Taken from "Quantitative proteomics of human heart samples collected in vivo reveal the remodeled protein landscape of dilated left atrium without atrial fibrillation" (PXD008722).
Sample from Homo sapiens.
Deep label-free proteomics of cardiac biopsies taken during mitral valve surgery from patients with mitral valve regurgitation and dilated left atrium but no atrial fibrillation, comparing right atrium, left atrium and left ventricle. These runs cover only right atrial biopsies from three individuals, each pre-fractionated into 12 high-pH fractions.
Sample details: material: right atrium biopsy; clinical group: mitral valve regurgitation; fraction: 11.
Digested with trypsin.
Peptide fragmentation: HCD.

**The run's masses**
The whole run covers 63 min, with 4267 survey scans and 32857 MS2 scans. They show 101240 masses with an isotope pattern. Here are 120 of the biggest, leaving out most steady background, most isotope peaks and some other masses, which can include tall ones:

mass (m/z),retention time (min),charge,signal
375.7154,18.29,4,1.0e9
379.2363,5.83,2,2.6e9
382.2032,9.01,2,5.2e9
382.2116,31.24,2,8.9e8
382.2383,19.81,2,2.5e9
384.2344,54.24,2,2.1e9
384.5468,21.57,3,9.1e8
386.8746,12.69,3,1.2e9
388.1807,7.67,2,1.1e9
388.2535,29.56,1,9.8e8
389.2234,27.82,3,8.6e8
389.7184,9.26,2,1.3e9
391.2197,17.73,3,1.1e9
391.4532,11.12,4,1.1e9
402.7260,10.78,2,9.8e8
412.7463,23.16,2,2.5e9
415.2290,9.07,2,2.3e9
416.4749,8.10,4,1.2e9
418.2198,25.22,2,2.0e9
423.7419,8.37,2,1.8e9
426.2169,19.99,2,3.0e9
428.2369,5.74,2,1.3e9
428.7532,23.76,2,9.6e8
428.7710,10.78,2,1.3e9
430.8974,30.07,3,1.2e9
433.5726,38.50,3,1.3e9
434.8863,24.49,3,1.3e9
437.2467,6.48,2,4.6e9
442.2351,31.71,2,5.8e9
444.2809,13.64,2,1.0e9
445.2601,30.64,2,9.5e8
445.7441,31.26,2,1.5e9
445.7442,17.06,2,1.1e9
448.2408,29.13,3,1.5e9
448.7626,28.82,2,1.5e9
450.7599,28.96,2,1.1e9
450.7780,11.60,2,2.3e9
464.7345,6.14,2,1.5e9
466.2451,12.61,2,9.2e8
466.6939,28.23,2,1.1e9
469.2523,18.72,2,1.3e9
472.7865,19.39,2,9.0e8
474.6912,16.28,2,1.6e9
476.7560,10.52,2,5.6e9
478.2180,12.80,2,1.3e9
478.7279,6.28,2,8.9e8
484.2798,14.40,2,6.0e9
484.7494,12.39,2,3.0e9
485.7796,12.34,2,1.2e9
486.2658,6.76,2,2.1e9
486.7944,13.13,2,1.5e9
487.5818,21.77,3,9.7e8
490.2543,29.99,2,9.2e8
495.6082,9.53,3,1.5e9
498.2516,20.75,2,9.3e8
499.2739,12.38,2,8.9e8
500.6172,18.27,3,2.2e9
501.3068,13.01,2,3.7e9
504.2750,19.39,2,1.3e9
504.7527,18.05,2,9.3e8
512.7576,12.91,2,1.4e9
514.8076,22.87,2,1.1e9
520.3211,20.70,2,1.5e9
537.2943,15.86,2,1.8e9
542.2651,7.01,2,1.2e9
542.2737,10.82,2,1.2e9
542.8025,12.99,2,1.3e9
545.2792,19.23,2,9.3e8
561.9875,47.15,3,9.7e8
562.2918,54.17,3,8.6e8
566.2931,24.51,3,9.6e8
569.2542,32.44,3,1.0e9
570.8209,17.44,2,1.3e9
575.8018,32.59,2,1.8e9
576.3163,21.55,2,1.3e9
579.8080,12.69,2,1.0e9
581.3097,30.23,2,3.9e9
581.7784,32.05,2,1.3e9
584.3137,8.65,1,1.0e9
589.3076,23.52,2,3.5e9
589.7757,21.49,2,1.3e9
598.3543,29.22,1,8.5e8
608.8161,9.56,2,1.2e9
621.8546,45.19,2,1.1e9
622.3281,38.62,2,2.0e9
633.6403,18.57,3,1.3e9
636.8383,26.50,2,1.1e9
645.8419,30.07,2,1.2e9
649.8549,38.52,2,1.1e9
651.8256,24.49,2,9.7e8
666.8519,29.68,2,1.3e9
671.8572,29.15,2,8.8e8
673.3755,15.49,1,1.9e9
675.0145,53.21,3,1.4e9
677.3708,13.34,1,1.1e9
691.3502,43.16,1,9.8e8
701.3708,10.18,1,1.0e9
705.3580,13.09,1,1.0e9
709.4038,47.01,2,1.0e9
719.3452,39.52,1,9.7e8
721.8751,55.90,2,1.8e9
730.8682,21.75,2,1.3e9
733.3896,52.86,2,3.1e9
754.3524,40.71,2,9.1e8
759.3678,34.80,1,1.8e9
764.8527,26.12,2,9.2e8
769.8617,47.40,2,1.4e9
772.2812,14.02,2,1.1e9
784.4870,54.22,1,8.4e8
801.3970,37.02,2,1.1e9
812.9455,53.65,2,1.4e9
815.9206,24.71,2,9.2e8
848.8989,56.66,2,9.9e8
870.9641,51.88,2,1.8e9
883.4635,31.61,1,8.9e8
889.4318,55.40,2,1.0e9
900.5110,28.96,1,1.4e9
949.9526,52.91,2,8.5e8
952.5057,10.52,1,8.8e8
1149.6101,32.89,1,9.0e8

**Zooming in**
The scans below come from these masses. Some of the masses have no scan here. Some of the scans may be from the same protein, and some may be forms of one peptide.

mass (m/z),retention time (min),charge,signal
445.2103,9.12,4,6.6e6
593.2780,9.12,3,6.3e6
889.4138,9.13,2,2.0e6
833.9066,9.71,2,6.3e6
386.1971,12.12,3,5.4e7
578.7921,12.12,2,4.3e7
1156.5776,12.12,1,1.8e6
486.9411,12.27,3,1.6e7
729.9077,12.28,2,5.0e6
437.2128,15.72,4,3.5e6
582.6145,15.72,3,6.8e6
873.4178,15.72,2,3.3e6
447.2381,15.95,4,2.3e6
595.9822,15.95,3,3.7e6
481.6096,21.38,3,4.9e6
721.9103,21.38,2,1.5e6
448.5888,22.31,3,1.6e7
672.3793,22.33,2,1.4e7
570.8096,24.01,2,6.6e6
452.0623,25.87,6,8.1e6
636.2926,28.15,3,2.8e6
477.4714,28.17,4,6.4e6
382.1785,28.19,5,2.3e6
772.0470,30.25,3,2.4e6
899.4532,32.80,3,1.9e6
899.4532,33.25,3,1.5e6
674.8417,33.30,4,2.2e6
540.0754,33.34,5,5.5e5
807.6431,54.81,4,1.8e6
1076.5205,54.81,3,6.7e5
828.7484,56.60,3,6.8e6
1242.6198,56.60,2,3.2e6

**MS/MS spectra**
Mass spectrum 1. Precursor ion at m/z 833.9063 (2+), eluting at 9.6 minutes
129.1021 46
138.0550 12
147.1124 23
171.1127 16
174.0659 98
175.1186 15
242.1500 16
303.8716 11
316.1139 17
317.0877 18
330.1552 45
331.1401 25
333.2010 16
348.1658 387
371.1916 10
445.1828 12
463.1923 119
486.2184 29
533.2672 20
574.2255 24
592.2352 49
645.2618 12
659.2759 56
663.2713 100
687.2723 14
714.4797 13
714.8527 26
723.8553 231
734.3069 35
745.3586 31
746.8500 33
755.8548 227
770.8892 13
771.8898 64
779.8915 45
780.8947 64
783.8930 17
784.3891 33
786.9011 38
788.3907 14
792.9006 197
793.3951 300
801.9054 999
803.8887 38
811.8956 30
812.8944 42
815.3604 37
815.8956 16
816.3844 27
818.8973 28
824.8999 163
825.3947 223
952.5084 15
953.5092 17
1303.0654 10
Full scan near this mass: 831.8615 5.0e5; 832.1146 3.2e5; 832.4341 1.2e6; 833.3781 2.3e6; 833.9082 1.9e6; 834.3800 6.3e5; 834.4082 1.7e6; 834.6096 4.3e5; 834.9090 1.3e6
Potential peptides: no peptide assigned

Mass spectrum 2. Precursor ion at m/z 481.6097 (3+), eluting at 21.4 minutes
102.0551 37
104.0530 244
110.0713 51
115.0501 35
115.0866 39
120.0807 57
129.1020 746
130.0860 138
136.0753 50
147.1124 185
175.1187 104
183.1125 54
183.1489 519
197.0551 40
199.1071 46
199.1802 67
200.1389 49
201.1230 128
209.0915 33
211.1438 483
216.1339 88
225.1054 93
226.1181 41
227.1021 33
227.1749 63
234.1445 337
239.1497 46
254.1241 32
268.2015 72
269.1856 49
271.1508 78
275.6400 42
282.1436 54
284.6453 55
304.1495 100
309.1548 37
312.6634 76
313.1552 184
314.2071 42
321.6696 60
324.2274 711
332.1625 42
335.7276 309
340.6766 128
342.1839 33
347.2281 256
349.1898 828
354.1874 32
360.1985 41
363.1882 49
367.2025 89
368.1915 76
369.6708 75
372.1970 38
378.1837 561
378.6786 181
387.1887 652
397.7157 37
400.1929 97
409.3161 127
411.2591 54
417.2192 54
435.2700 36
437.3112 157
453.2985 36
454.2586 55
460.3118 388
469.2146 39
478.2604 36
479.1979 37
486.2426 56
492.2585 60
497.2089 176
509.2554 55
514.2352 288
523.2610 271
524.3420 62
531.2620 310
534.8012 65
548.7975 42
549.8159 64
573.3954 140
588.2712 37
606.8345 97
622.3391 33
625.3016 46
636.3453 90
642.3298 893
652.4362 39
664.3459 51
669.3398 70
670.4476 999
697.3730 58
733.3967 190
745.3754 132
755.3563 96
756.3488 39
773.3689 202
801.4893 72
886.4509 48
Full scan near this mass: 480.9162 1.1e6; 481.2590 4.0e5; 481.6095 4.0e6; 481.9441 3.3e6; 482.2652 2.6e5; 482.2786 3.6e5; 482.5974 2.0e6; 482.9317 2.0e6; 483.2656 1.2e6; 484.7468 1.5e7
Potential peptides:
  GGRENKMPILISK, 99%
Peak annotations: y6 at 670.4476, b6 at 642.3298, y1-H2O at 129.1020, int. PIL at 324.2274, b7++ at 387.1887, b7-H2O++ at 378.1837, int. PI-CO at 183.1489, int. PI at 211.1438, y4 at 460.3118, y2 at 234.1445, y6++ at 335.7276, b5 at 514.2352, y3 at 347.2281, imm(M) at 104.0530, b7 at 773.3689, y1 at 147.1124, b6-NH3++ at 313.1552, b7-NH3++ at 378.6786, b5-NH3 at 497.2089, int. PILI at 437.3112, y5 at 573.3954, y1-NH3 at 130.0860, a7 at 745.3754, int. IS at 201.1230, b4 at 400.1929, b7-H2O at 755.3563, y2-H2O at 216.1339, b3 at 271.1508, b6-H2O++ at 312.6634, y7 at 801.4893, int. IL-CO at 199.1802, int. IL at 227.1749, int. PILIS at 524.3420, b9++ at 492.2585, b6++ at 321.6696, a5 at 486.2426, int. IS-H2O at 183.1125, b6-NH3 at 625.3016, int. LIS at 314.2071, b10++ at 548.7975, b7-NH3 at 756.3488, y6-H2O at 652.4362, a4 at 372.1970, imm(E) at 102.0551, b2 at 115.0501, int. MPI at 342.1839, b3-NH3 at 254.1241

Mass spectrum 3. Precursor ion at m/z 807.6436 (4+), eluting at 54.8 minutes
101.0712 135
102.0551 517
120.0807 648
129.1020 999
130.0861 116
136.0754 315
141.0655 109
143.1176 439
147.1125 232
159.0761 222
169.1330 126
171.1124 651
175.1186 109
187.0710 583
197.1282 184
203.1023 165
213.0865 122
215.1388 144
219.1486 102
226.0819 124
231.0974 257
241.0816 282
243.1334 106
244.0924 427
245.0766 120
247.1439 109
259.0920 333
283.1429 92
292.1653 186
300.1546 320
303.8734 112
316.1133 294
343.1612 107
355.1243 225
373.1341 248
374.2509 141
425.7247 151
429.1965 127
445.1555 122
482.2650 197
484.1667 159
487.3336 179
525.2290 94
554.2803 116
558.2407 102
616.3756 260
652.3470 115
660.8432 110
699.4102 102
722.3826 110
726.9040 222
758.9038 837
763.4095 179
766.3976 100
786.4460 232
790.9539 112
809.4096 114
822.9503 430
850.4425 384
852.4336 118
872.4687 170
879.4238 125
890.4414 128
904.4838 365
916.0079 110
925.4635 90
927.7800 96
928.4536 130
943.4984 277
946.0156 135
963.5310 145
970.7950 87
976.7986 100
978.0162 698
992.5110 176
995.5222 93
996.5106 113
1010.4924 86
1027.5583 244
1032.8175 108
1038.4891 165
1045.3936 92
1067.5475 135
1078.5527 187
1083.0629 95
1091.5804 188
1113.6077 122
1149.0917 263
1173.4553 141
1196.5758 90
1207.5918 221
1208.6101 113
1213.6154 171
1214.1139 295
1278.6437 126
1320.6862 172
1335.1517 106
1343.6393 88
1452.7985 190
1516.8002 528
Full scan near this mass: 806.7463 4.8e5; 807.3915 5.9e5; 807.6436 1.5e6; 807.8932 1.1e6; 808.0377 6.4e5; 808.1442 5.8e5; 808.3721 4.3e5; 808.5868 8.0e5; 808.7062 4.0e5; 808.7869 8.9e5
Potential peptides:
  IGEEENEEDQVFYKPVIEDLSM[+15.9949]ELARK at M+1, 99%
Peak annotations: y1-H2O at 129.1020, y13++ at 758.9038, y16++ at 978.0162, b2 at 171.1124, imm(F) at 120.0807, int. GE at 187.0710, y13 at 1516.8002, imm(E) at 102.0551, a2 at 143.1176, y14++ at 822.9503, int. EN at 244.0924, y7 at 850.4425, y15++ at 904.4838, int. EE at 259.0920, b3 at 300.1546, imm(Y) at 136.0754, y20++ 13C at 1214.1139, int. GEE at 316.1133, int. EE-H2O at 241.0816, y19++ at 1149.0917, y5 at 616.3756, int. EE-CO at 231.0974, int. EEN at 373.1341, y17++ at 1027.5583, y1 at 147.1125, y7-CH4SO at 786.4460, int. EEN-H2O at 355.1243, y13-CH4SO++ at 726.9040, int. GE-CO at 159.0761, y10 at 1207.5918, y8++ at 482.2650, y13-CH4SO at 1452.7985, y18++ at 1091.5804, y9 at 1078.5527, int. YK at 292.1653, int. PV at 197.1282, y4 at 487.3336, y6 at 763.4095, y11 at 1320.6862, y20++ at 1213.6154, y26+++ at 1038.4891, y7++ at 425.7247, y8 at 963.5310, int. IE-CO at 215.1388, y3 at 374.2509, b10 at 1173.4553, imm(Q) at 101.0712, y16-CH4SO++ at 946.0156, y22+++ at 890.4414, b4 at 429.1965, int. PV-CO at 169.1330, int. EN-H2O at 226.0819, int. GEEE at 445.1555, int. ED at 245.0766, y21+++ at 852.4336, y1-NH3 at 130.0861, int. PVIED at 554.2803, y16+++ at 652.3470, y20+++ at 809.4096, y14-CH4SO++ at 790.9539, y11++ at 660.8432, int. VF at 247.1439, int. DQV at 343.1612, int. IE at 243.1334, y22++ at 1335.1517, y6-CH4SO at 699.4102, b5 at 558.2407, int. VF-CO at 219.1486, y19+++ at 766.3976, y18-NH3++ at 1083.0629, b9 at 1045.3936

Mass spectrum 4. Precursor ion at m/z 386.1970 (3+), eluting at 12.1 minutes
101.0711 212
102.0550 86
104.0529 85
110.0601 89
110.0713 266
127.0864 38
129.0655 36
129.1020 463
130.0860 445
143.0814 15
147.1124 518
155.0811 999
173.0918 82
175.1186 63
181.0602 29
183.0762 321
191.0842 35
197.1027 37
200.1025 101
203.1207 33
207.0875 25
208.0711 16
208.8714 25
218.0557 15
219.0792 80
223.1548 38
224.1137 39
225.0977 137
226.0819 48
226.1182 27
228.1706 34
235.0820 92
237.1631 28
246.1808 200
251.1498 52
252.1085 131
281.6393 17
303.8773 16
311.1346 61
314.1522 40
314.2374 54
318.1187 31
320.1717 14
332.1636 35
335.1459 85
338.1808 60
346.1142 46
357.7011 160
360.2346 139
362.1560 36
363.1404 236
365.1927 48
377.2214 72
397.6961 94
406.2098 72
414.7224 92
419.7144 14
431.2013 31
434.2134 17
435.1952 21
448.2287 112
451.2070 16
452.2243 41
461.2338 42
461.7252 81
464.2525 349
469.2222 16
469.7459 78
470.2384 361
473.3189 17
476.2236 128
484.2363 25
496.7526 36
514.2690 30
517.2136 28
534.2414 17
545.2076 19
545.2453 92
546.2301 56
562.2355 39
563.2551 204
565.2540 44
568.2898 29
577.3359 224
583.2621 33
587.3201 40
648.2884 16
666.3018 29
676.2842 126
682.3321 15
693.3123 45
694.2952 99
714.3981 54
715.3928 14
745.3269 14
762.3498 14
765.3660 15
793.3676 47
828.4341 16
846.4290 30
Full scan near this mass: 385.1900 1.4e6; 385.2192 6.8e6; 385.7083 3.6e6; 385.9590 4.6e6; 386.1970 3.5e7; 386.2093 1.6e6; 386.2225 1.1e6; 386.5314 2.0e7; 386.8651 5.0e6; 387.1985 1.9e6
Potential peptides:
  EAQNHISMVK, 99%
Peak annotations: y1 at 147.1124, y1-H2O at 129.1020, y1-NH3 at 130.0860, y8-NH3++ at 470.2384, y4 at 464.2525, b2-H2O at 183.0762, imm(H) at 110.0713, y5 at 577.3359, imm(Q) at 101.0711, y2 at 246.1808, y6++ at 357.7011, int. NH at 252.1085, int. AQ at 200.1025, y7++ at 414.7224, a1 at 102.0550, imm(M) at 104.0529, a2 at 173.0918, int. SM at 219.0792, y8-H2O++ at 469.7459, y3 at 377.2214, y7-NH3++ at 406.2098, b3-H2O at 311.1346, int. HIS at 338.1808, y6 at 714.3981, int. HI at 251.1498, int. NHI at 365.1927, int. NHIS at 452.2243, int. ISM-H2O at 314.1522, y4-NH3++ at 224.1137, b5-H2O at 562.2355, int. HI-CO at 223.1548, int. ISM at 332.1636, int. SM-CO at 191.0842, y2-H2O at 228.1706, y9++ at 514.2690, y7 at 828.4341, int. HISM at 469.2222, int. AQNH at 451.2070, b7-H2O at 762.3498, int. HIS-H2O at 320.1717

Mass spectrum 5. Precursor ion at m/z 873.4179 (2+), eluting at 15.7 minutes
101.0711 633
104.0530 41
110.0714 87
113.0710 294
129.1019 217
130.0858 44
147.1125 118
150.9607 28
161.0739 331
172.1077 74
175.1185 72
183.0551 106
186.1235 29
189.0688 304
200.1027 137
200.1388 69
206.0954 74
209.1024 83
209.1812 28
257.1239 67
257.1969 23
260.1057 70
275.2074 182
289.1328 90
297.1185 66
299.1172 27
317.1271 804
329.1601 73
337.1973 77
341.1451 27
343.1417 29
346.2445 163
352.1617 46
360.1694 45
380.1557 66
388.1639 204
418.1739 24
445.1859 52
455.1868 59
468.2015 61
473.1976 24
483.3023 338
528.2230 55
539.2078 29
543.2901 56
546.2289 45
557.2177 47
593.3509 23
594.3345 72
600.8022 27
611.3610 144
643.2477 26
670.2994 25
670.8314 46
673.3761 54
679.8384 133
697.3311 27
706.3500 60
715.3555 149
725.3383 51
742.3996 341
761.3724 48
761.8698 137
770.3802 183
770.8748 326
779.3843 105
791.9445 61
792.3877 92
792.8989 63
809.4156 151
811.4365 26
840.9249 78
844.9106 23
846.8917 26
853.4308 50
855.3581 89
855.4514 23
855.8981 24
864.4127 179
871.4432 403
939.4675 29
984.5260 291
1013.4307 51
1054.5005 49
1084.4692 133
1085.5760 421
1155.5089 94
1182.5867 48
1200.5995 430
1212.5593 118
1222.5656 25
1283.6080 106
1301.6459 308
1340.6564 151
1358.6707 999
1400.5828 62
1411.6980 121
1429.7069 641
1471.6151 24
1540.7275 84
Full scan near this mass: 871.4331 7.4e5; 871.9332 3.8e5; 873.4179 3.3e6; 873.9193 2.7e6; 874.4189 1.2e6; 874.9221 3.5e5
Potential peptides:
  GMQAGTDTLEMQHAKK, 99%
Peak annotations: y12 at 1358.6707, b3 at 317.1271, y13 at 1429.7069, imm(Q) at 101.0711, y10 at 1200.5995, y9 at 1085.5760, y7 at 871.4432, y6 at 742.3996, y4 at 483.3023, a2 at 161.0739, y14-NH3++ at 770.8748, y11 at 1301.6459, b2 at 189.0688, y8 at 984.5260, y1-H2O at 129.1019, b4 at 388.1639, y14-H2O++ at 770.3802, y2 at 275.2074, precursor-H2O++ at 864.4127, y3 at 346.2445, y12-H2O at 1340.6564, y13++ at 715.3555, y5 at 611.3610, int. QA at 200.1027, y12++ at 679.8384, y13-H2O at 1411.6980, y1 at 147.1125, y14++ at 779.3843, a3 at 289.1328, imm(H) at 110.0714, y14-NH3 at 1540.7275, int. HA at 209.1024, int. HAK at 337.1973, int. QA-CO at 172.1077, y5-NH3 at 594.3345, int. MQ at 260.1057, int. AK at 200.1388, int. QAG at 257.1239, b13 at 1400.5828, int. MQHA at 468.2015, y13-H2O++ at 706.3500, y9++ at 543.2901, b6-H2O at 528.2230, b5 at 445.1859, y7-H2O at 853.4308, y10-H2O at 1182.5867, y12-H2O++ at 670.8314, a4 at 360.1694, b6 at 546.2289, y1-NH3 at 130.0858, imm(M) at 104.0530, b3-H2O at 299.1172, y10++ at 600.8022, b7-H2O at 643.2477, b14 at 1471.6151, y15++ at 844.9106, y2-H2O at 257.1969

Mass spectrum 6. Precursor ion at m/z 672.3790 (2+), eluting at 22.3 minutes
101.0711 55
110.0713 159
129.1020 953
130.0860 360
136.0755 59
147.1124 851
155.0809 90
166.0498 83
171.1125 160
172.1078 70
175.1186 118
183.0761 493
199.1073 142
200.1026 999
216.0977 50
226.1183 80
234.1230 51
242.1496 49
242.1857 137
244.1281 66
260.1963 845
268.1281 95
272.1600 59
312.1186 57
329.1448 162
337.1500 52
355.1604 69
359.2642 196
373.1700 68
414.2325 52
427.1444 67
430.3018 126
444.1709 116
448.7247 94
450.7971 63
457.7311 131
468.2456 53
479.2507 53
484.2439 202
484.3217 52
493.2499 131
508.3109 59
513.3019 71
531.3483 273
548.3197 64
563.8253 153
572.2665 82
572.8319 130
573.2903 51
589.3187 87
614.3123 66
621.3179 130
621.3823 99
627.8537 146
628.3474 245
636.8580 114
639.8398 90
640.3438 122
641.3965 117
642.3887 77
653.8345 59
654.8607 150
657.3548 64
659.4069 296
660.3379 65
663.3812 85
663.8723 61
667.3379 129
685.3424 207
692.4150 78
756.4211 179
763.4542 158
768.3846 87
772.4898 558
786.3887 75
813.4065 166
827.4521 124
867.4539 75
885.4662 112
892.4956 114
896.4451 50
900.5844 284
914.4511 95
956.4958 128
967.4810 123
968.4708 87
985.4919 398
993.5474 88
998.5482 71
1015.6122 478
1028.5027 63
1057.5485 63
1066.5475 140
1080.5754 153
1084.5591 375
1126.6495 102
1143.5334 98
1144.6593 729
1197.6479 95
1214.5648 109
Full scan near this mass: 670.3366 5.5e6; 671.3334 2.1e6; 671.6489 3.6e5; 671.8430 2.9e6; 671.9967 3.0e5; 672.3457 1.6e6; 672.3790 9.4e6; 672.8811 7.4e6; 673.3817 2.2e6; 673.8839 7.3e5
Potential peptides:
  AQEDKLQTAVLK, 99%
Peak annotations: b2 at 200.1026, y1-H2O at 129.1020, y1 at 147.1124, y2 at 260.1963, y10 at 1144.6593, y7 at 772.4898, b2-NH3 at 183.0761, y9 at 1015.6122, b9 at 985.4919, b10 at 1084.5591, y1-NH3 at 130.0860, y6 at 659.4069, y8 at 900.5844, y5 at 531.3483, y11-NH3++ at 628.3474, b9-H2O++ at 484.2439, y3 at 359.2642, b7 at 813.4065, b3 at 329.1448, int. AV at 171.1125, y10-H2O++ at 563.8253, y11-H2O++ at 627.8537, b10-H2O at 1066.5475, y2-H2O at 242.1857, b8++ at 457.7311, b9++ at 493.2499, y10++ at 572.8319, b6-H2O at 667.3379, y4 at 430.3018, b9-H2O at 967.4810, y6-H2O at 641.3965, b4 at 444.1709, y11++ at 636.8580, y10-H2O at 1126.6495, b11 at 1197.6479, b8 at 914.4511, b8-H2O++ at 448.7247, b9-NH3 at 968.4708, b5 at 572.2665, a2 at 172.1078, int. EDK-H2O at 355.1604, int. EDK at 373.1700, b4-NH3 at 427.1444, int. DK at 244.1281, y8++ at 450.7971, y9++ at 508.3109, int. TAV at 272.1600, b3-NH3 at 312.1186, imm(Q) at 101.0711, int. LQTA at 414.2325, b8-H2O at 896.4451, int. LQ at 242.1496

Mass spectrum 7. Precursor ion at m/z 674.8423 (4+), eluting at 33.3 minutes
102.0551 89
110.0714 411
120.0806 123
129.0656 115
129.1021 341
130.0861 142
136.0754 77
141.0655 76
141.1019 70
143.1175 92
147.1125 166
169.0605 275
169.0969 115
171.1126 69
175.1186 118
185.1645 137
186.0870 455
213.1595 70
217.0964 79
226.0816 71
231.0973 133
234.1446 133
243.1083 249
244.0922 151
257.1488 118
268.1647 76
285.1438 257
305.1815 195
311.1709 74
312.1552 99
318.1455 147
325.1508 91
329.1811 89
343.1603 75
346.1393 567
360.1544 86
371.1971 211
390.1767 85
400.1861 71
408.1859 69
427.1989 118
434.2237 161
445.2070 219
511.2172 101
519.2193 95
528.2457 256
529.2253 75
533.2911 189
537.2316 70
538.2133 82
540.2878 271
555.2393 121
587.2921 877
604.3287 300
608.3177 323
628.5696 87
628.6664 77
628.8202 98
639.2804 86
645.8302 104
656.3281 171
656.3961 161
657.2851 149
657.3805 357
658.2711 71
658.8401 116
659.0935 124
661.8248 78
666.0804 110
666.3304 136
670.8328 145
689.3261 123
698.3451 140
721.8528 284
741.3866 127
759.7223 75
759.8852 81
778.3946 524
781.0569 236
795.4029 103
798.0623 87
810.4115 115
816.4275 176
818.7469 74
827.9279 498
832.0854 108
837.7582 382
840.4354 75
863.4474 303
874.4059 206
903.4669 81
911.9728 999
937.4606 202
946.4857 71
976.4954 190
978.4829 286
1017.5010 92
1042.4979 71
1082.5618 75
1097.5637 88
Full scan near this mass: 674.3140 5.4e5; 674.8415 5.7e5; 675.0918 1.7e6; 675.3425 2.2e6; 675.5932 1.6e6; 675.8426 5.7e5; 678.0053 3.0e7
Potential peptides:
  GQGIM[+15.9949]NKEPAVIGRPDFEHAVEASK, 99%
Peak annotations: y17++ at 911.9728, y14++ at 778.3946, y15++ at 827.9279, b2 at 186.0870, imm(H) at 110.0714, y23+++ at 837.7582, y1-H2O at 129.1021, y17+++ at 608.3177, y16++ at 863.4474, y6 at 604.3287, b18++ at 978.4829, y13++ at 721.8528, b2-NH3 at 169.0605, b3 at 243.1083, y21+++ at 781.0569, y7++ at 371.1971, b8 at 874.4059, y3 at 305.1815, y18++ at 976.4954, y5 at 533.2911, y1 at 147.1125, y4 at 434.2237, int. GIM[+15.9949] at 318.1455, y1-NH3 at 130.0861, b19+++ at 698.3451, int. VI-CO at 185.1645, y2 at 234.1446, y7 at 741.3866, precursor-CH4SO++++ 13C at 659.0935, imm(F) at 120.0806, precursor-CH4SO++++ at 658.8401, b8-CH4SO at 810.4115, int. PA at 169.0969, y23++++ 13C at 628.8202, int. M[+15.9949]NKE at 519.2193, int. GI-CO at 143.1175, y9 at 1017.5010, imm(E) at 102.0551, y20++ at 1097.5637, y23++++ at 628.5696, b22+++ at 798.0623, int. PDF at 360.1544, int. M[+15.9949]NK at 390.1767, y17-NH3++ at 903.4669, int. PAV at 268.1647, b16++ at 840.4354, y22+++ at 818.7469, b3-NH3 at 226.0816, b10 at 1042.4979, int. VI at 213.1595, int. PA-CO at 141.1019, int. GI at 171.1126

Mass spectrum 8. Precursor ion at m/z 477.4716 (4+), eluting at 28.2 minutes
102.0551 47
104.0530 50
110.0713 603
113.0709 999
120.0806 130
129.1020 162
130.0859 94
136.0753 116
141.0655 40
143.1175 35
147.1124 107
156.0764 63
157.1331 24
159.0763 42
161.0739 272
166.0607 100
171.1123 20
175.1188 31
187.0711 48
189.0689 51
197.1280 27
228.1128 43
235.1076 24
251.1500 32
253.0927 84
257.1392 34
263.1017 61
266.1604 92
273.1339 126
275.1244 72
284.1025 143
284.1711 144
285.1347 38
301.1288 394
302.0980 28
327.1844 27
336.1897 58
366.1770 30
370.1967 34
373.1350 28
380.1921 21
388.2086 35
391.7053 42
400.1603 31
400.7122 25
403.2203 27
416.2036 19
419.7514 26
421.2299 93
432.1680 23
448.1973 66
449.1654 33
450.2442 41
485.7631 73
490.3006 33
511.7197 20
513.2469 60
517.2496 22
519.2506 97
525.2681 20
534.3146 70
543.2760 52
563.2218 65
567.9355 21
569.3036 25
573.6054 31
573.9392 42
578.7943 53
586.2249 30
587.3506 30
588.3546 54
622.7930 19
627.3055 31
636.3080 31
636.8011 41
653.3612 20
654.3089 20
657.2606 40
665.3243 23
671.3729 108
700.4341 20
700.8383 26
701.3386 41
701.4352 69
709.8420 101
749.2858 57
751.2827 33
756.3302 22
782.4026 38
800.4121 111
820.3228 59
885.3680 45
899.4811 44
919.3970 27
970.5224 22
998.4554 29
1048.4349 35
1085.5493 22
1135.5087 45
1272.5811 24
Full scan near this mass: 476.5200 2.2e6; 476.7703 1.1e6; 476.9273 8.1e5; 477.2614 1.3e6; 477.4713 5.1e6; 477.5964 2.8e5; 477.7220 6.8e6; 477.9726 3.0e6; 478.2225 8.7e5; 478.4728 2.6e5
Potential peptides:
  GMYHFDADAVEHLHHK, 99%
Peak annotations: imm(H) at 110.0713, a2 at 161.0739, y1-H2O at 129.1020, y2 at 284.1711, imm(F) at 120.0806, imm(Y) at 136.0753, y6 at 800.4121, y5 at 671.3729, y1 at 147.1124, y12++ at 709.8420, y13+++ at 519.2506, y1-NH3 at 130.0859, y3 at 421.2299, y2-H2O at 266.1604, y8++ at 485.7631, y4 at 534.3146, int. YHF at 448.1973, int. YHFD at 563.2218, y5++ at 336.1897, y10++ at 578.7943, y9++ at 543.2760, b2 at 189.0689, imm(M) at 104.0530, imm(E) at 102.0551, y7 at 899.4811, y6-H2O++ at 391.7053, y14+++ 13C at 573.9392, y7++ at 450.2442, y12-H2O++ 13C at 701.3386, y6-H2O at 782.4026, int. HLH at 388.2086, b6 at 751.2827, int. FDAD at 449.1654, y14+++ at 573.6054, y11++ at 636.3080, int. HFD at 400.1603, y11-H2O++ at 627.3055, int. VEH at 366.1770, int. DADA at 373.1350, int. DAD at 302.0980, y3-H2O at 403.2203, y12-H2O++ at 700.8383, y6++ at 400.7122, int. MYH at 432.1680, y8 at 970.5224, int. EHLH at 517.2496, y9 at 1085.5493, int. EHL at 380.1921, int. HLHH at 525.2681

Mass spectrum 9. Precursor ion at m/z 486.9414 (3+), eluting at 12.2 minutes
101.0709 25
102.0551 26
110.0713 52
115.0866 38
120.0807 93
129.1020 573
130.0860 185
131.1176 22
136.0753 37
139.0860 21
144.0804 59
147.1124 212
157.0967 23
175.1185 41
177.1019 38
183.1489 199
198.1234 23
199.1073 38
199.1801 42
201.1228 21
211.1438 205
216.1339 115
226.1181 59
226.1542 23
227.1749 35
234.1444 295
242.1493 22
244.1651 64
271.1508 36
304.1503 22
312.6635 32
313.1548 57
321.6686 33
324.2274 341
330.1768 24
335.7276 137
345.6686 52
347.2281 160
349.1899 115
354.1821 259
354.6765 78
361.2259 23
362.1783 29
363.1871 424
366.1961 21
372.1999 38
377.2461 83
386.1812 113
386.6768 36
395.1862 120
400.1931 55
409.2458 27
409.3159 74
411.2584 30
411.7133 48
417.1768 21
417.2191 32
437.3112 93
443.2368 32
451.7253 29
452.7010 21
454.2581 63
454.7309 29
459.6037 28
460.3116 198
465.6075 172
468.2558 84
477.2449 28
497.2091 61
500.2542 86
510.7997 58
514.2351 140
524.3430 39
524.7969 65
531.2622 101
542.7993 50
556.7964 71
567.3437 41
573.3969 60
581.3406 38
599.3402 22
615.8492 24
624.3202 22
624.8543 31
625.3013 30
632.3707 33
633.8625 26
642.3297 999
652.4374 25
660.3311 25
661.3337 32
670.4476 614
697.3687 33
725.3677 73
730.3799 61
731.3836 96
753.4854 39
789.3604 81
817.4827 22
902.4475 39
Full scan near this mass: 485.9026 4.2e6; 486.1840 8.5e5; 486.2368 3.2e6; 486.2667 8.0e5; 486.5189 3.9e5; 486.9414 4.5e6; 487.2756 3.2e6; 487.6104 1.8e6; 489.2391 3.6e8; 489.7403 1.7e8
Compared with scan 2, the neutral mass is about 16.00 Da heavier. Recurring here: that scan's b6++, y1, y2, y3, y4, y5, y6 and y6++. Shifted by that mass, divided by the ion's charge: scan 2's b7 to 789.3604, b7++ to 395.1862, b9++ to 500.2542, b10++ to 556.7964, y7 to 817.4827.
Potential peptides:
  GGRENKM[+15.9949]PILISK, 99%
Peak annotations: b6 at 642.3297, y6 at 670.4476, y1-H2O at 129.1020, int. PIL at 324.2274, y2 at 234.1444, y1 at 147.1124, int. PI at 211.1438, int. PI-CO at 183.1489, y4 at 460.3116, y1-NH3 at 130.0860, precursor-CH4SO+++ at 465.6075, y3 at 347.2281, b5 at 514.2351, y6++ at 335.7276, b7++ at 395.1862, y2-H2O at 216.1339, b7-H2O++ at 386.1812, int. PILI at 437.3112, b9++ at 500.2542, y7-CH4SO++ at 377.2461, b7 at 789.3604, b7-CH4SO at 725.3677, b10++ at 556.7964, b5-NH3 at 497.2091, y5 at 573.3969, b6-NH3++ at 313.1548, b4 at 400.1931, int. IL-CO at 199.1801, int. PILIS at 524.3430, y7-CH4SO at 753.4854, a4 at 372.1999, b3 at 271.1508, b7-NH3++ at 386.6768, int. IL at 227.1749, b6++ at 321.6686, b6-H2O++ at 312.6635, b6-NH3 at 625.3013, y7++ at 409.2458, imm(E) at 102.0551, y6-H2O at 652.4374, b6-H2O at 624.3202, y7 at 817.4827, int. IS at 201.1228

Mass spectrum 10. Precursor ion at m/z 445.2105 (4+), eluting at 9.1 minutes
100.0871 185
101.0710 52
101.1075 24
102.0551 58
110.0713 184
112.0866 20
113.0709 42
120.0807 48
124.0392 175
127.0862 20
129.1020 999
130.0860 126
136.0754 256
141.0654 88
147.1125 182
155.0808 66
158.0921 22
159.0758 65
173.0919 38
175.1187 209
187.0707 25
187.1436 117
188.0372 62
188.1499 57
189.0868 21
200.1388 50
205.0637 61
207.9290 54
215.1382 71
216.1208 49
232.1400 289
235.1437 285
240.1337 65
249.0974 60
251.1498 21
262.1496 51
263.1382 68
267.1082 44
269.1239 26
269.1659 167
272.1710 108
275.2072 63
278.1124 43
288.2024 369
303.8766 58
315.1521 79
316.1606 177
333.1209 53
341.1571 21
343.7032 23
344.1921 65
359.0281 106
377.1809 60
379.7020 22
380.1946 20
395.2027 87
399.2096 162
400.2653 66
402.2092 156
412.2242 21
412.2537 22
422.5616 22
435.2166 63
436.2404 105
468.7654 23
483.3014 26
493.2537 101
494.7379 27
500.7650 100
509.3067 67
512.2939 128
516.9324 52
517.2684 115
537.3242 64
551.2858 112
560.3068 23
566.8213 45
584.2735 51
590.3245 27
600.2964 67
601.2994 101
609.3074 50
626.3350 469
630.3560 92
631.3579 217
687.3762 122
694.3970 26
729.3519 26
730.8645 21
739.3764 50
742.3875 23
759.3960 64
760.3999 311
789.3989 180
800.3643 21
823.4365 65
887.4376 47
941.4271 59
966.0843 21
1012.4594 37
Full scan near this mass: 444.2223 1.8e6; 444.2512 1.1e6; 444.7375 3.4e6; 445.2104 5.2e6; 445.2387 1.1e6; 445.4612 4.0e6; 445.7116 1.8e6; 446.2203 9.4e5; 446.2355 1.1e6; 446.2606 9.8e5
Compared with scan 5, the neutral mass is about 31.99 Da heavier. Shared peaks include that scan's y1, y2 and y4.
Potential peptides:
  GM[+15.9949]QAGTDTLEM[+15.9949]QHAKK, 90%
Peak annotations: y1-H2O at 129.1020, imm(H) at 110.0713, y1 at 147.1125, y1-NH3 at 130.0860, y9++ at 551.2858, y8++ at 500.7650, b2-CH4SO at 141.0654, y7-CH4SO at 823.4365, y2 at 275.2072, y7-H2O++ at 435.2166, b2 at 205.0637, imm(E) at 102.0551, b3 at 333.1209, imm(Q) at 101.0710, y7 at 887.4376, y6-CH4SO at 694.3970, y4 at 483.3014, b3-CH4SO at 269.1239, imm(K) at 101.1075, y8-CH4SO++ at 468.7654, y6++ at 379.7020
Apparently also in the isolation window: VYNIHSR (2+, m/z 444.74): y1 at 175.1187, y2 at 262.1496, b2 at 263.1382, b3 at 377.1809, y3 at 399.2096, y4 at 512.2939, y5 at 626.3350, y6 at 789.3989

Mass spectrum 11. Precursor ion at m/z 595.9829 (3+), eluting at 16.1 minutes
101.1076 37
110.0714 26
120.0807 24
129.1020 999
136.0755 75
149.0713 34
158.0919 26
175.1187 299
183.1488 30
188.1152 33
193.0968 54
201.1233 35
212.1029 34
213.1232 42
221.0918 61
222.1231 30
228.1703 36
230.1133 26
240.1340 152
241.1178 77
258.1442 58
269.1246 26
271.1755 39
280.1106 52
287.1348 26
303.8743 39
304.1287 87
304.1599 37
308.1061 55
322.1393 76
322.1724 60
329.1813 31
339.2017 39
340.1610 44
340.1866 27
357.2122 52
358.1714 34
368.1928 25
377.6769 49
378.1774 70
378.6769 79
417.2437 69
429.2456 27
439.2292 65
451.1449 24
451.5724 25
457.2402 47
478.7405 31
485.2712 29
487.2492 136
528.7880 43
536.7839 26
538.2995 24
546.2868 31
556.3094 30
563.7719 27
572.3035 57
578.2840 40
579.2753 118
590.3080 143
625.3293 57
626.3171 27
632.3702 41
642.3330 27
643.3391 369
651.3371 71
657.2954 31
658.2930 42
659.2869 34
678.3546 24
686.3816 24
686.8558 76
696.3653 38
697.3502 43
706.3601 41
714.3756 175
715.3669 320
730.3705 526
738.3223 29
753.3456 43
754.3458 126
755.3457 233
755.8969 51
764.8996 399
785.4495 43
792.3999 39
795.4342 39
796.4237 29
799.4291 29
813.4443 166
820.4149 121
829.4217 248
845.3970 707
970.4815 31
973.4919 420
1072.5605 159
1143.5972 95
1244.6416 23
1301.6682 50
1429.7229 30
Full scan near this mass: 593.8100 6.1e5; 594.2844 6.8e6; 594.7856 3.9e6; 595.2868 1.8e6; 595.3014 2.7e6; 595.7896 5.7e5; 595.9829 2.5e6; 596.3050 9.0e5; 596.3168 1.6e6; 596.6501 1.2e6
Potential peptides:
  KEVGAGTAVKDSPEIER, 99%
Peak annotations: y7 at 845.3970, y6 at 730.3705, y8 at 973.4919, y15++ at 764.8996, b7 at 643.3391, y14++ at 715.3669, y1 at 175.1187, y16++ at 829.4217, b8 at 714.3756, b9 at 813.4443, y9 at 1072.5605, b2-H2O at 240.1340, precursor-NH3+++ at 590.3080, y8++ at 487.2492, y16-H2O++ at 820.4149, b12 at 1143.5972, b2-NH3 at 241.1178, y13++ at 686.8558, y12++ at 651.3371, y3 at 417.2437, b7++ at 322.1724, b2 at 258.1442, b7-H2O at 625.3293, b12++ at 572.3035, b3 at 357.2122, y15-H2O++ at 755.8969, y12 at 1301.6682, b11++ at 528.7880, b8-NH3 at 697.3502, a9 at 785.4495, y14-H2O++ at 706.3601, b3-H2O at 339.2017, b9-H2O at 795.4342, b8-H2O at 696.3653, a1 at 101.1076, y2 at 304.1599, int. VK at 228.1703, int. AGT-H2O at 212.1029, y4 at 546.2868, int. GTAV at 329.1813, y8-NH3++ at 478.7405, y14 at 1429.7229, b9-NH3 at 796.4237, b5 at 485.2712, b7-NH3 at 626.3171, y12-H2O++ at 642.3330, b3-NH3 at 340.1866, y2-NH3 at 287.1348, y1-NH3 at 158.0919, int. AGT at 230.1133, y9++ at 536.7839, a8 at 686.3816, y11 at 1244.6416

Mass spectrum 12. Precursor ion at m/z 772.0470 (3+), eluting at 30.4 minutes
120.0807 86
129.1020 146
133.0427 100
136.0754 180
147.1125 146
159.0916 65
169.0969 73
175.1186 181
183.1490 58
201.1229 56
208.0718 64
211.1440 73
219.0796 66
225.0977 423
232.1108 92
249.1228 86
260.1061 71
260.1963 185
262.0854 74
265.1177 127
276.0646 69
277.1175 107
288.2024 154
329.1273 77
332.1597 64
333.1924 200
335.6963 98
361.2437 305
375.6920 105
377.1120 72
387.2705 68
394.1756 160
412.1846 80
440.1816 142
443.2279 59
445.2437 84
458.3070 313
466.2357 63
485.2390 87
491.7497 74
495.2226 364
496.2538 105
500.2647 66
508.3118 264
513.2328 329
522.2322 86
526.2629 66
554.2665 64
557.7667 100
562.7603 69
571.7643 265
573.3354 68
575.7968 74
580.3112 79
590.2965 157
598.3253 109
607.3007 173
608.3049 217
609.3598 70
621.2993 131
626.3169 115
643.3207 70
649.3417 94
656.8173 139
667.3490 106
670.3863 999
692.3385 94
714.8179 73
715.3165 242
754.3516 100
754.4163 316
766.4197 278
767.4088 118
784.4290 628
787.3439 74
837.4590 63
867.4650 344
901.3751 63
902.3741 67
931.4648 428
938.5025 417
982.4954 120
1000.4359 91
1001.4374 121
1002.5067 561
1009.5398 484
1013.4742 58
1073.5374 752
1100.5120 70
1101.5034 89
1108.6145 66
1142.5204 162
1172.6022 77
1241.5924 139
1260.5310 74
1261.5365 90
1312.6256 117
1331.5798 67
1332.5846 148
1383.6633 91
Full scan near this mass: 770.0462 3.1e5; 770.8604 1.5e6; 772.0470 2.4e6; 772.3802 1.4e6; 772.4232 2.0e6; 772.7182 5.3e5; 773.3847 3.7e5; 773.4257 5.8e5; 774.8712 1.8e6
Potential peptides:
  SHSNKLVTDC[+57.0215]VAAM[+15.9949]NPDAVLR, 99%
Peak annotations: y6 at 670.3863, y10 at 1073.5374, y7 at 784.4290, y9 at 1002.5067, y10-CH4SO at 1009.5398, y8 at 931.4648, b2 at 225.0977, y9-CH4SO at 938.5025, b8 at 867.4650, y4 at 458.3070, b7 at 766.4197, b10++ at 571.7643, y1 at 175.1186, b10 at 1142.5204, y2 at 288.2024, b11 at 1241.5924, b12++ at 656.8173, b11++ at 621.2993, b9 at 982.4954, y7-NH3 at 767.4088, b12 at 1312.6256, b6 at 667.3490, imm(C(cam)) at 133.0427, y6++ at 335.6963, b6-H2O at 649.3417, b13++ at 692.3385, int. C[+57.0215]V-CO at 232.1108, b13 at 1383.6633, y11 at 1172.6022, b9++ at 491.7497, int. M[+15.9949]N at 262.0854, int. TDC[+57.0215] at 377.1120, int. C[+57.0215]V at 260.1061, b10-H2O++ at 562.7603, int. DC[+57.0215] at 276.0646, y3 at 387.2705, y5 at 573.3354, int. AM[+15.9949] at 219.0796, y11-CH4SO at 1108.6145, b5 at 554.2665, y8++ at 466.2357, int. VT at 201.1229

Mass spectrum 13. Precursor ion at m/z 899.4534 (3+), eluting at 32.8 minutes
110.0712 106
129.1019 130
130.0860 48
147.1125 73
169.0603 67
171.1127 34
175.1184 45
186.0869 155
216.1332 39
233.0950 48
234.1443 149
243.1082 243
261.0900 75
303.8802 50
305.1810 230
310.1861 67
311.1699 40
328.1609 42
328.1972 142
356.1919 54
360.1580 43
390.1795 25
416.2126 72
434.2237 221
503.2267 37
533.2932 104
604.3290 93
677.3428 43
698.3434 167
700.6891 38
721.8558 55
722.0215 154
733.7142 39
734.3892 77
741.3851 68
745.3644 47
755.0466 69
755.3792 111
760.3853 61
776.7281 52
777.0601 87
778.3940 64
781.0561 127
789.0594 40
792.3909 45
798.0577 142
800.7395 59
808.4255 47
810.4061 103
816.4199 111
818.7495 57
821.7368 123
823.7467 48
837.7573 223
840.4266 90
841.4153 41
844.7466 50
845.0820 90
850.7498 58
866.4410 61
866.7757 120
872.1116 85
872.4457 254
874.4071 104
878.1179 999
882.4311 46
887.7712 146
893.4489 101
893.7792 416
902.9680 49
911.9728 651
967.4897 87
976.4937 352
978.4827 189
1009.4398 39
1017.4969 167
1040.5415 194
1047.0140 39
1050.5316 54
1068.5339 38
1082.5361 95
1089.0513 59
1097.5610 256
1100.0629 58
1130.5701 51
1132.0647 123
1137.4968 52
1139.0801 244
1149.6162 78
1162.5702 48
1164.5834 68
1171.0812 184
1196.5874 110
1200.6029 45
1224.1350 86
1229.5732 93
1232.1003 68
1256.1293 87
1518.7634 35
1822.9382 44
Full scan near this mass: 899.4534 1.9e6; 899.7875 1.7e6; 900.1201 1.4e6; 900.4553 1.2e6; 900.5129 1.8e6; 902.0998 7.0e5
The same neutral mass as scan 7, in a different charge state. The peaks in common include scan 7's y9, y13++, y14++, y17++, y18++, y20++, y22+++ and y23+++.
Potential peptides:
  GQGIM[+15.9949]NKEPAVIGRPDFEHAVEASK, 99%
Peak annotations: precursor-CH4SO+++ at 878.1179, y17++ at 911.9728, precursor-NH3+++ at 893.7792, y18++ at 976.4937, y20++ at 1097.5610, y21-CH4SO++ at 1139.0801, b3 at 243.1082, y3 at 305.1810, y23+++ at 837.7573, y4 at 434.2237, y19++ at 1040.5415, b18++ at 978.4827, y21++ at 1171.0812, y9 at 1017.4969, b2 at 186.0869, y2 at 234.1443, a4 at 328.1972, y1-H2O at 129.1019, b21++ at 1132.0647, b22++ at 1196.5874, imm(H) at 110.0712, y5 at 533.2932, b8 at 874.4071, b8-CH4SO at 810.4061, precursor-H2O+++ at 893.4489, b20++ at 1082.5361, y6 at 604.3290, y11 at 1229.5732, b16++ at 840.4266, y23++ at 1256.1293, y18-H2O++ at 967.4897, y23-CH4SO++ at 1224.1350, b14++ at 734.3892, y1 at 147.1125, y4-H2O at 416.2126, b23++ at 1232.1003, y7 at 741.3851, b2-NH3 at 169.0603, y14++ at 778.3940, y20-NH3++ at 1089.0513, y22+++ at 818.7495, y13++ at 721.8558, b4 at 356.1919, y17-H2O++ at 902.9680, y1-NH3 at 130.0860, y21-NH3++ at 1162.5702, b7 at 745.3644, y17 at 1822.9382, y2-H2O at 216.1332, b19++ at 1047.0140, b5 at 503.2267, int. GI at 171.1127, int. M[+15.9949]NK at 390.1795

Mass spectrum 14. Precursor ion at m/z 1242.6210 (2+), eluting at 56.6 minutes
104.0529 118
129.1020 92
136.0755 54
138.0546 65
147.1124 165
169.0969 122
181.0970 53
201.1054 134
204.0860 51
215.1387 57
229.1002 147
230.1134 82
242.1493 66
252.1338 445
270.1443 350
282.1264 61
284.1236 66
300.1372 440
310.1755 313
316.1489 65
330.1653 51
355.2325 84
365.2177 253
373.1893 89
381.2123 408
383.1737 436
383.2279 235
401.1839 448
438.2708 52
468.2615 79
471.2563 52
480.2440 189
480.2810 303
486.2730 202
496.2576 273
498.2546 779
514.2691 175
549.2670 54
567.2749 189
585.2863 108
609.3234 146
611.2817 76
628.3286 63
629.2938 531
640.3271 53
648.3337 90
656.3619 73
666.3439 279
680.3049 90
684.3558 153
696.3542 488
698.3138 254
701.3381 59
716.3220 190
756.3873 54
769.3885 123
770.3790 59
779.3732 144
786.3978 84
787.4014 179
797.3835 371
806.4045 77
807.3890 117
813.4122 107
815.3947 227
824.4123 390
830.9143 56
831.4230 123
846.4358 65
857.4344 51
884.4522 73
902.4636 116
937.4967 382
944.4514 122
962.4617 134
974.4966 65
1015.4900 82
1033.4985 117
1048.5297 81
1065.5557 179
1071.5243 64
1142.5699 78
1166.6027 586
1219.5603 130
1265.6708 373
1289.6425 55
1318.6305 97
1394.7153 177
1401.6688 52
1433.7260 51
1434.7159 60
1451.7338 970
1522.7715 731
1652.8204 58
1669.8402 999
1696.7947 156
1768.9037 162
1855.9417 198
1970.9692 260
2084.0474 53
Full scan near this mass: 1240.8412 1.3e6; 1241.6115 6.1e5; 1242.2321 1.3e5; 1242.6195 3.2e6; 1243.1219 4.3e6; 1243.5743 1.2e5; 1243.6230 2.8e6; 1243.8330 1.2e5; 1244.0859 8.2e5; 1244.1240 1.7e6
Potential peptides:
  MPATIDSVFAGEVTQLQSEVAYK, 99%
Peak annotations: y15 at 1669.8402, y13 at 1451.7338, int. PATID at 498.2546, y14 at 1522.7715, y10 at 1166.6027, b6 at 629.2938, y6 at 696.3542, b4 at 401.1839, int. PAT-H2O at 252.1338, b3 at 300.1372, b4-H2O at 383.1737, y3 at 381.2123, y7 at 824.4123, y8 at 937.4967, y11 at 1265.6708, b8-H2O at 797.3835, int. PAT at 270.1443, y2 at 310.1755, y4 at 480.2810, b5-H2O at 496.2576, y18 at 1970.9692, b7-H2O at 698.3138, int. PATI at 383.2279, b8 at 815.3947, a5 at 486.2730, y17 at 1855.9417, b7 at 716.3220, a8 at 787.4014, y9 at 1065.5557, y12 at 1394.7153, b5 at 514.2691, y1 at 147.1124, y16 at 1768.9037, b2 at 229.1002, y5 at 609.3234, b9 at 962.4617, a2 at 201.1054, b12 at 1219.5603, b9-H2O at 944.4514, int. PA at 169.0969, imm(M) at 104.0529, b10 at 1033.4985, y7-NH3 at 807.3890, int. PATIDS at 585.2863, b13 at 1318.6305, y1-H2O at 129.1020, a4 at 373.1893, int. TQ at 230.1134, b10-H2O at 1015.4900, y9-NH3 at 1048.5297, y7-H2O at 806.4045, b6-H2O at 611.2817, int. QL at 242.1493, int. IDS at 316.1489, b3-H2O at 282.1264, y13-NH3 at 1434.7159, y15-NH3 at 1652.8204, int. TI at 215.1387, imm(Y) at 136.0755, y19 at 2084.0474, int. TQLQ at 471.2563, b14-H2O at 1401.6688, y13-H2O at 1433.7260, int. TID at 330.1653

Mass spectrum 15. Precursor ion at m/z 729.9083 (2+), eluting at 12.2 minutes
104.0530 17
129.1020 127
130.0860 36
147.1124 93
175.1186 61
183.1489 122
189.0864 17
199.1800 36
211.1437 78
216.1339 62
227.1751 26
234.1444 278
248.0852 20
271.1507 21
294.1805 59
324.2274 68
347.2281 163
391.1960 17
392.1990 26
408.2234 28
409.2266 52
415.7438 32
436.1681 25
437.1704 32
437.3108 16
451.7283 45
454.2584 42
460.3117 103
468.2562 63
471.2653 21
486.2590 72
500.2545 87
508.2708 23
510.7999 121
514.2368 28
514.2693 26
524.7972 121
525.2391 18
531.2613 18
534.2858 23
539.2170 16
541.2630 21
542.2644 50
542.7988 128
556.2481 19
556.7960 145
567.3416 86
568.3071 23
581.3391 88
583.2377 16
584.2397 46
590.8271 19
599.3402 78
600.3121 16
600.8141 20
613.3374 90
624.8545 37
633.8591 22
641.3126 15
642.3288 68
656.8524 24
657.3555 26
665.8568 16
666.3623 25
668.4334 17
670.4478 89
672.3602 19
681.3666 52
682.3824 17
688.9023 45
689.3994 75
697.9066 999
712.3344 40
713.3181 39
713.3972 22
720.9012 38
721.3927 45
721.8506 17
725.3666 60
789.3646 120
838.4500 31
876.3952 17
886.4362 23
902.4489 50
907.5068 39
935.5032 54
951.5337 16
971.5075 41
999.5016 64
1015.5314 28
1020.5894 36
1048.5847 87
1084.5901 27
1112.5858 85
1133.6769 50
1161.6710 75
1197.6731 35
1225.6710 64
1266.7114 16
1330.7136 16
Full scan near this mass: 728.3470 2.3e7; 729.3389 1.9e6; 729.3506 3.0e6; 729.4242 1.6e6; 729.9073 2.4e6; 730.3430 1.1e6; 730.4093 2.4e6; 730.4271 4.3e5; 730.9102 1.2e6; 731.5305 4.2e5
The same neutral mass as scan 9, at another charge and at about the same time. Shared peaks include scan 9's b7, b9++, b10++, y1, y2, y3, y4 and y6.
Potential peptides:
  GGRENKM[+15.9949]PILISK, 99%
Peak annotations: precursor-CH4SO++ at 697.9066, y2 at 234.1444, y3 at 347.2281, b10++ at 556.7960, y1-H2O at 129.1020, b7 at 789.3646, y4 at 460.3117, y1 at 147.1124, b11++ at 613.3374, y6 at 670.4478, b9++ at 500.2545, b10-CH4SO at 1048.5847, b10 at 1112.5858, b11-CH4SO at 1161.6710, int. PIL at 324.2274, b6 at 642.3288, b9 at 999.5016, b11 at 1225.6710, y2-H2O at 216.1339, b7-CH4SO at 725.3666, b9-CH4SO at 935.5032, precursor-NH3++ at 721.3927, a9 at 971.5075, precursor-H2O++ at 720.9012, y1-NH3 at 130.0860, a11 at 1197.6731, b5 at 514.2368, a10 at 1084.5901, b12++ 13C at 657.3555, b12++ at 656.8524, b3 at 271.1507, int. M[+15.9949]PIL at 471.2653, imm(M) at 104.0530, int. PILI at 437.3108

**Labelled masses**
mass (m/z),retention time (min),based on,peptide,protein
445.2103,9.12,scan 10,GM[+15.9949]QAGTDTLEM[+15.9949]QHAKK,NEBL
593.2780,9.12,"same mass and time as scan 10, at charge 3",GM[+15.9949]QAGTDTLEM[+15.9949]QHAKK,NEBL
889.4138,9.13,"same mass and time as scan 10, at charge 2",GM[+15.9949]QAGTDTLEM[+15.9949]QHAKK,NEBL
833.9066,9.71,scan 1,not assigned,-
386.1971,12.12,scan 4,EAQNHISMVK,NEBL
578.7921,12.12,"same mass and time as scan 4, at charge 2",EAQNHISMVK,NEBL
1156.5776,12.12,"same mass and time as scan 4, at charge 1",EAQNHISMVK,NEBL
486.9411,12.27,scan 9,GGRENKM[+15.9949]PILISK,SNTA1
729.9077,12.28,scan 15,GGRENKM[+15.9949]PILISK,SNTA1
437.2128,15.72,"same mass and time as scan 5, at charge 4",GMQAGTDTLEMQHAKK,NEBL
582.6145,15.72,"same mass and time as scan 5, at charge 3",GMQAGTDTLEMQHAKK,NEBL
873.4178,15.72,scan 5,GMQAGTDTLEMQHAKK,NEBL
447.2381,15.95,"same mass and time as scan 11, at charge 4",KEVGAGTAVKDSPEIER,NEBL
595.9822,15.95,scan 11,KEVGAGTAVKDSPEIER,NEBL
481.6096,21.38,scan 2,GGRENKMPILISK,SNTA1
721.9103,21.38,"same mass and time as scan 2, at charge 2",GGRENKMPILISK,SNTA1
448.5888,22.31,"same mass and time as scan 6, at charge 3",AQEDKLQTAVLK,CALD1
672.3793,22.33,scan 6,AQEDKLQTAVLK,CALD1
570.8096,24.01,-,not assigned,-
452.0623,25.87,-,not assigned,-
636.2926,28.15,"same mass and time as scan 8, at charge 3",GMYHFDADAVEHLHHK,NEBL
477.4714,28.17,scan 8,GMYHFDADAVEHLHHK,NEBL
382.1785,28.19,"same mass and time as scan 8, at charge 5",GMYHFDADAVEHLHHK,NEBL
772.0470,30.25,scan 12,SHSNKLVTDC[+57.0215]VAAM[+15.9949]NPDAVLR,BPNT1
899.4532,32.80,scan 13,GQGIM[+15.9949]NKEPAVIGRPDFEHAVEASK,NEBL
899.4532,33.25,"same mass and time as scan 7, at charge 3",GQGIM[+15.9949]NKEPAVIGRPDFEHAVEASK,NEBL
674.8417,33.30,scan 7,GQGIM[+15.9949]NKEPAVIGRPDFEHAVEASK,NEBL
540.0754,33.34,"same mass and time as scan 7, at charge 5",GQGIM[+15.9949]NKEPAVIGRPDFEHAVEASK,NEBL
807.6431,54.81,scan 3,IGEEENEEDQVFYKPVIEDLSM[+15.9949]ELARK at M+1,NEBL
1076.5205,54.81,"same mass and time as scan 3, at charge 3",IGEEENEEDQVFYKPVIEDLSM[+15.9949]ELARK at M+1,NEBL
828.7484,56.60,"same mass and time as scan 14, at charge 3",MPATIDSVFAGEVTQLQSEVAYK,NEBL
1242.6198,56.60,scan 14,MPATIDSVFAGEVTQLQSEVAYK,NEBL

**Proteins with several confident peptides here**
- Scans 3, 4, 5, 7, 8, 10, 11, 13 and 14: 7 peptides of Nebulette (NEBL, O76041). These scans cover residues 18-44, 105-127, 200-224, 313-328, 461-476, 597-613 and 775-784 of its 1014 residues.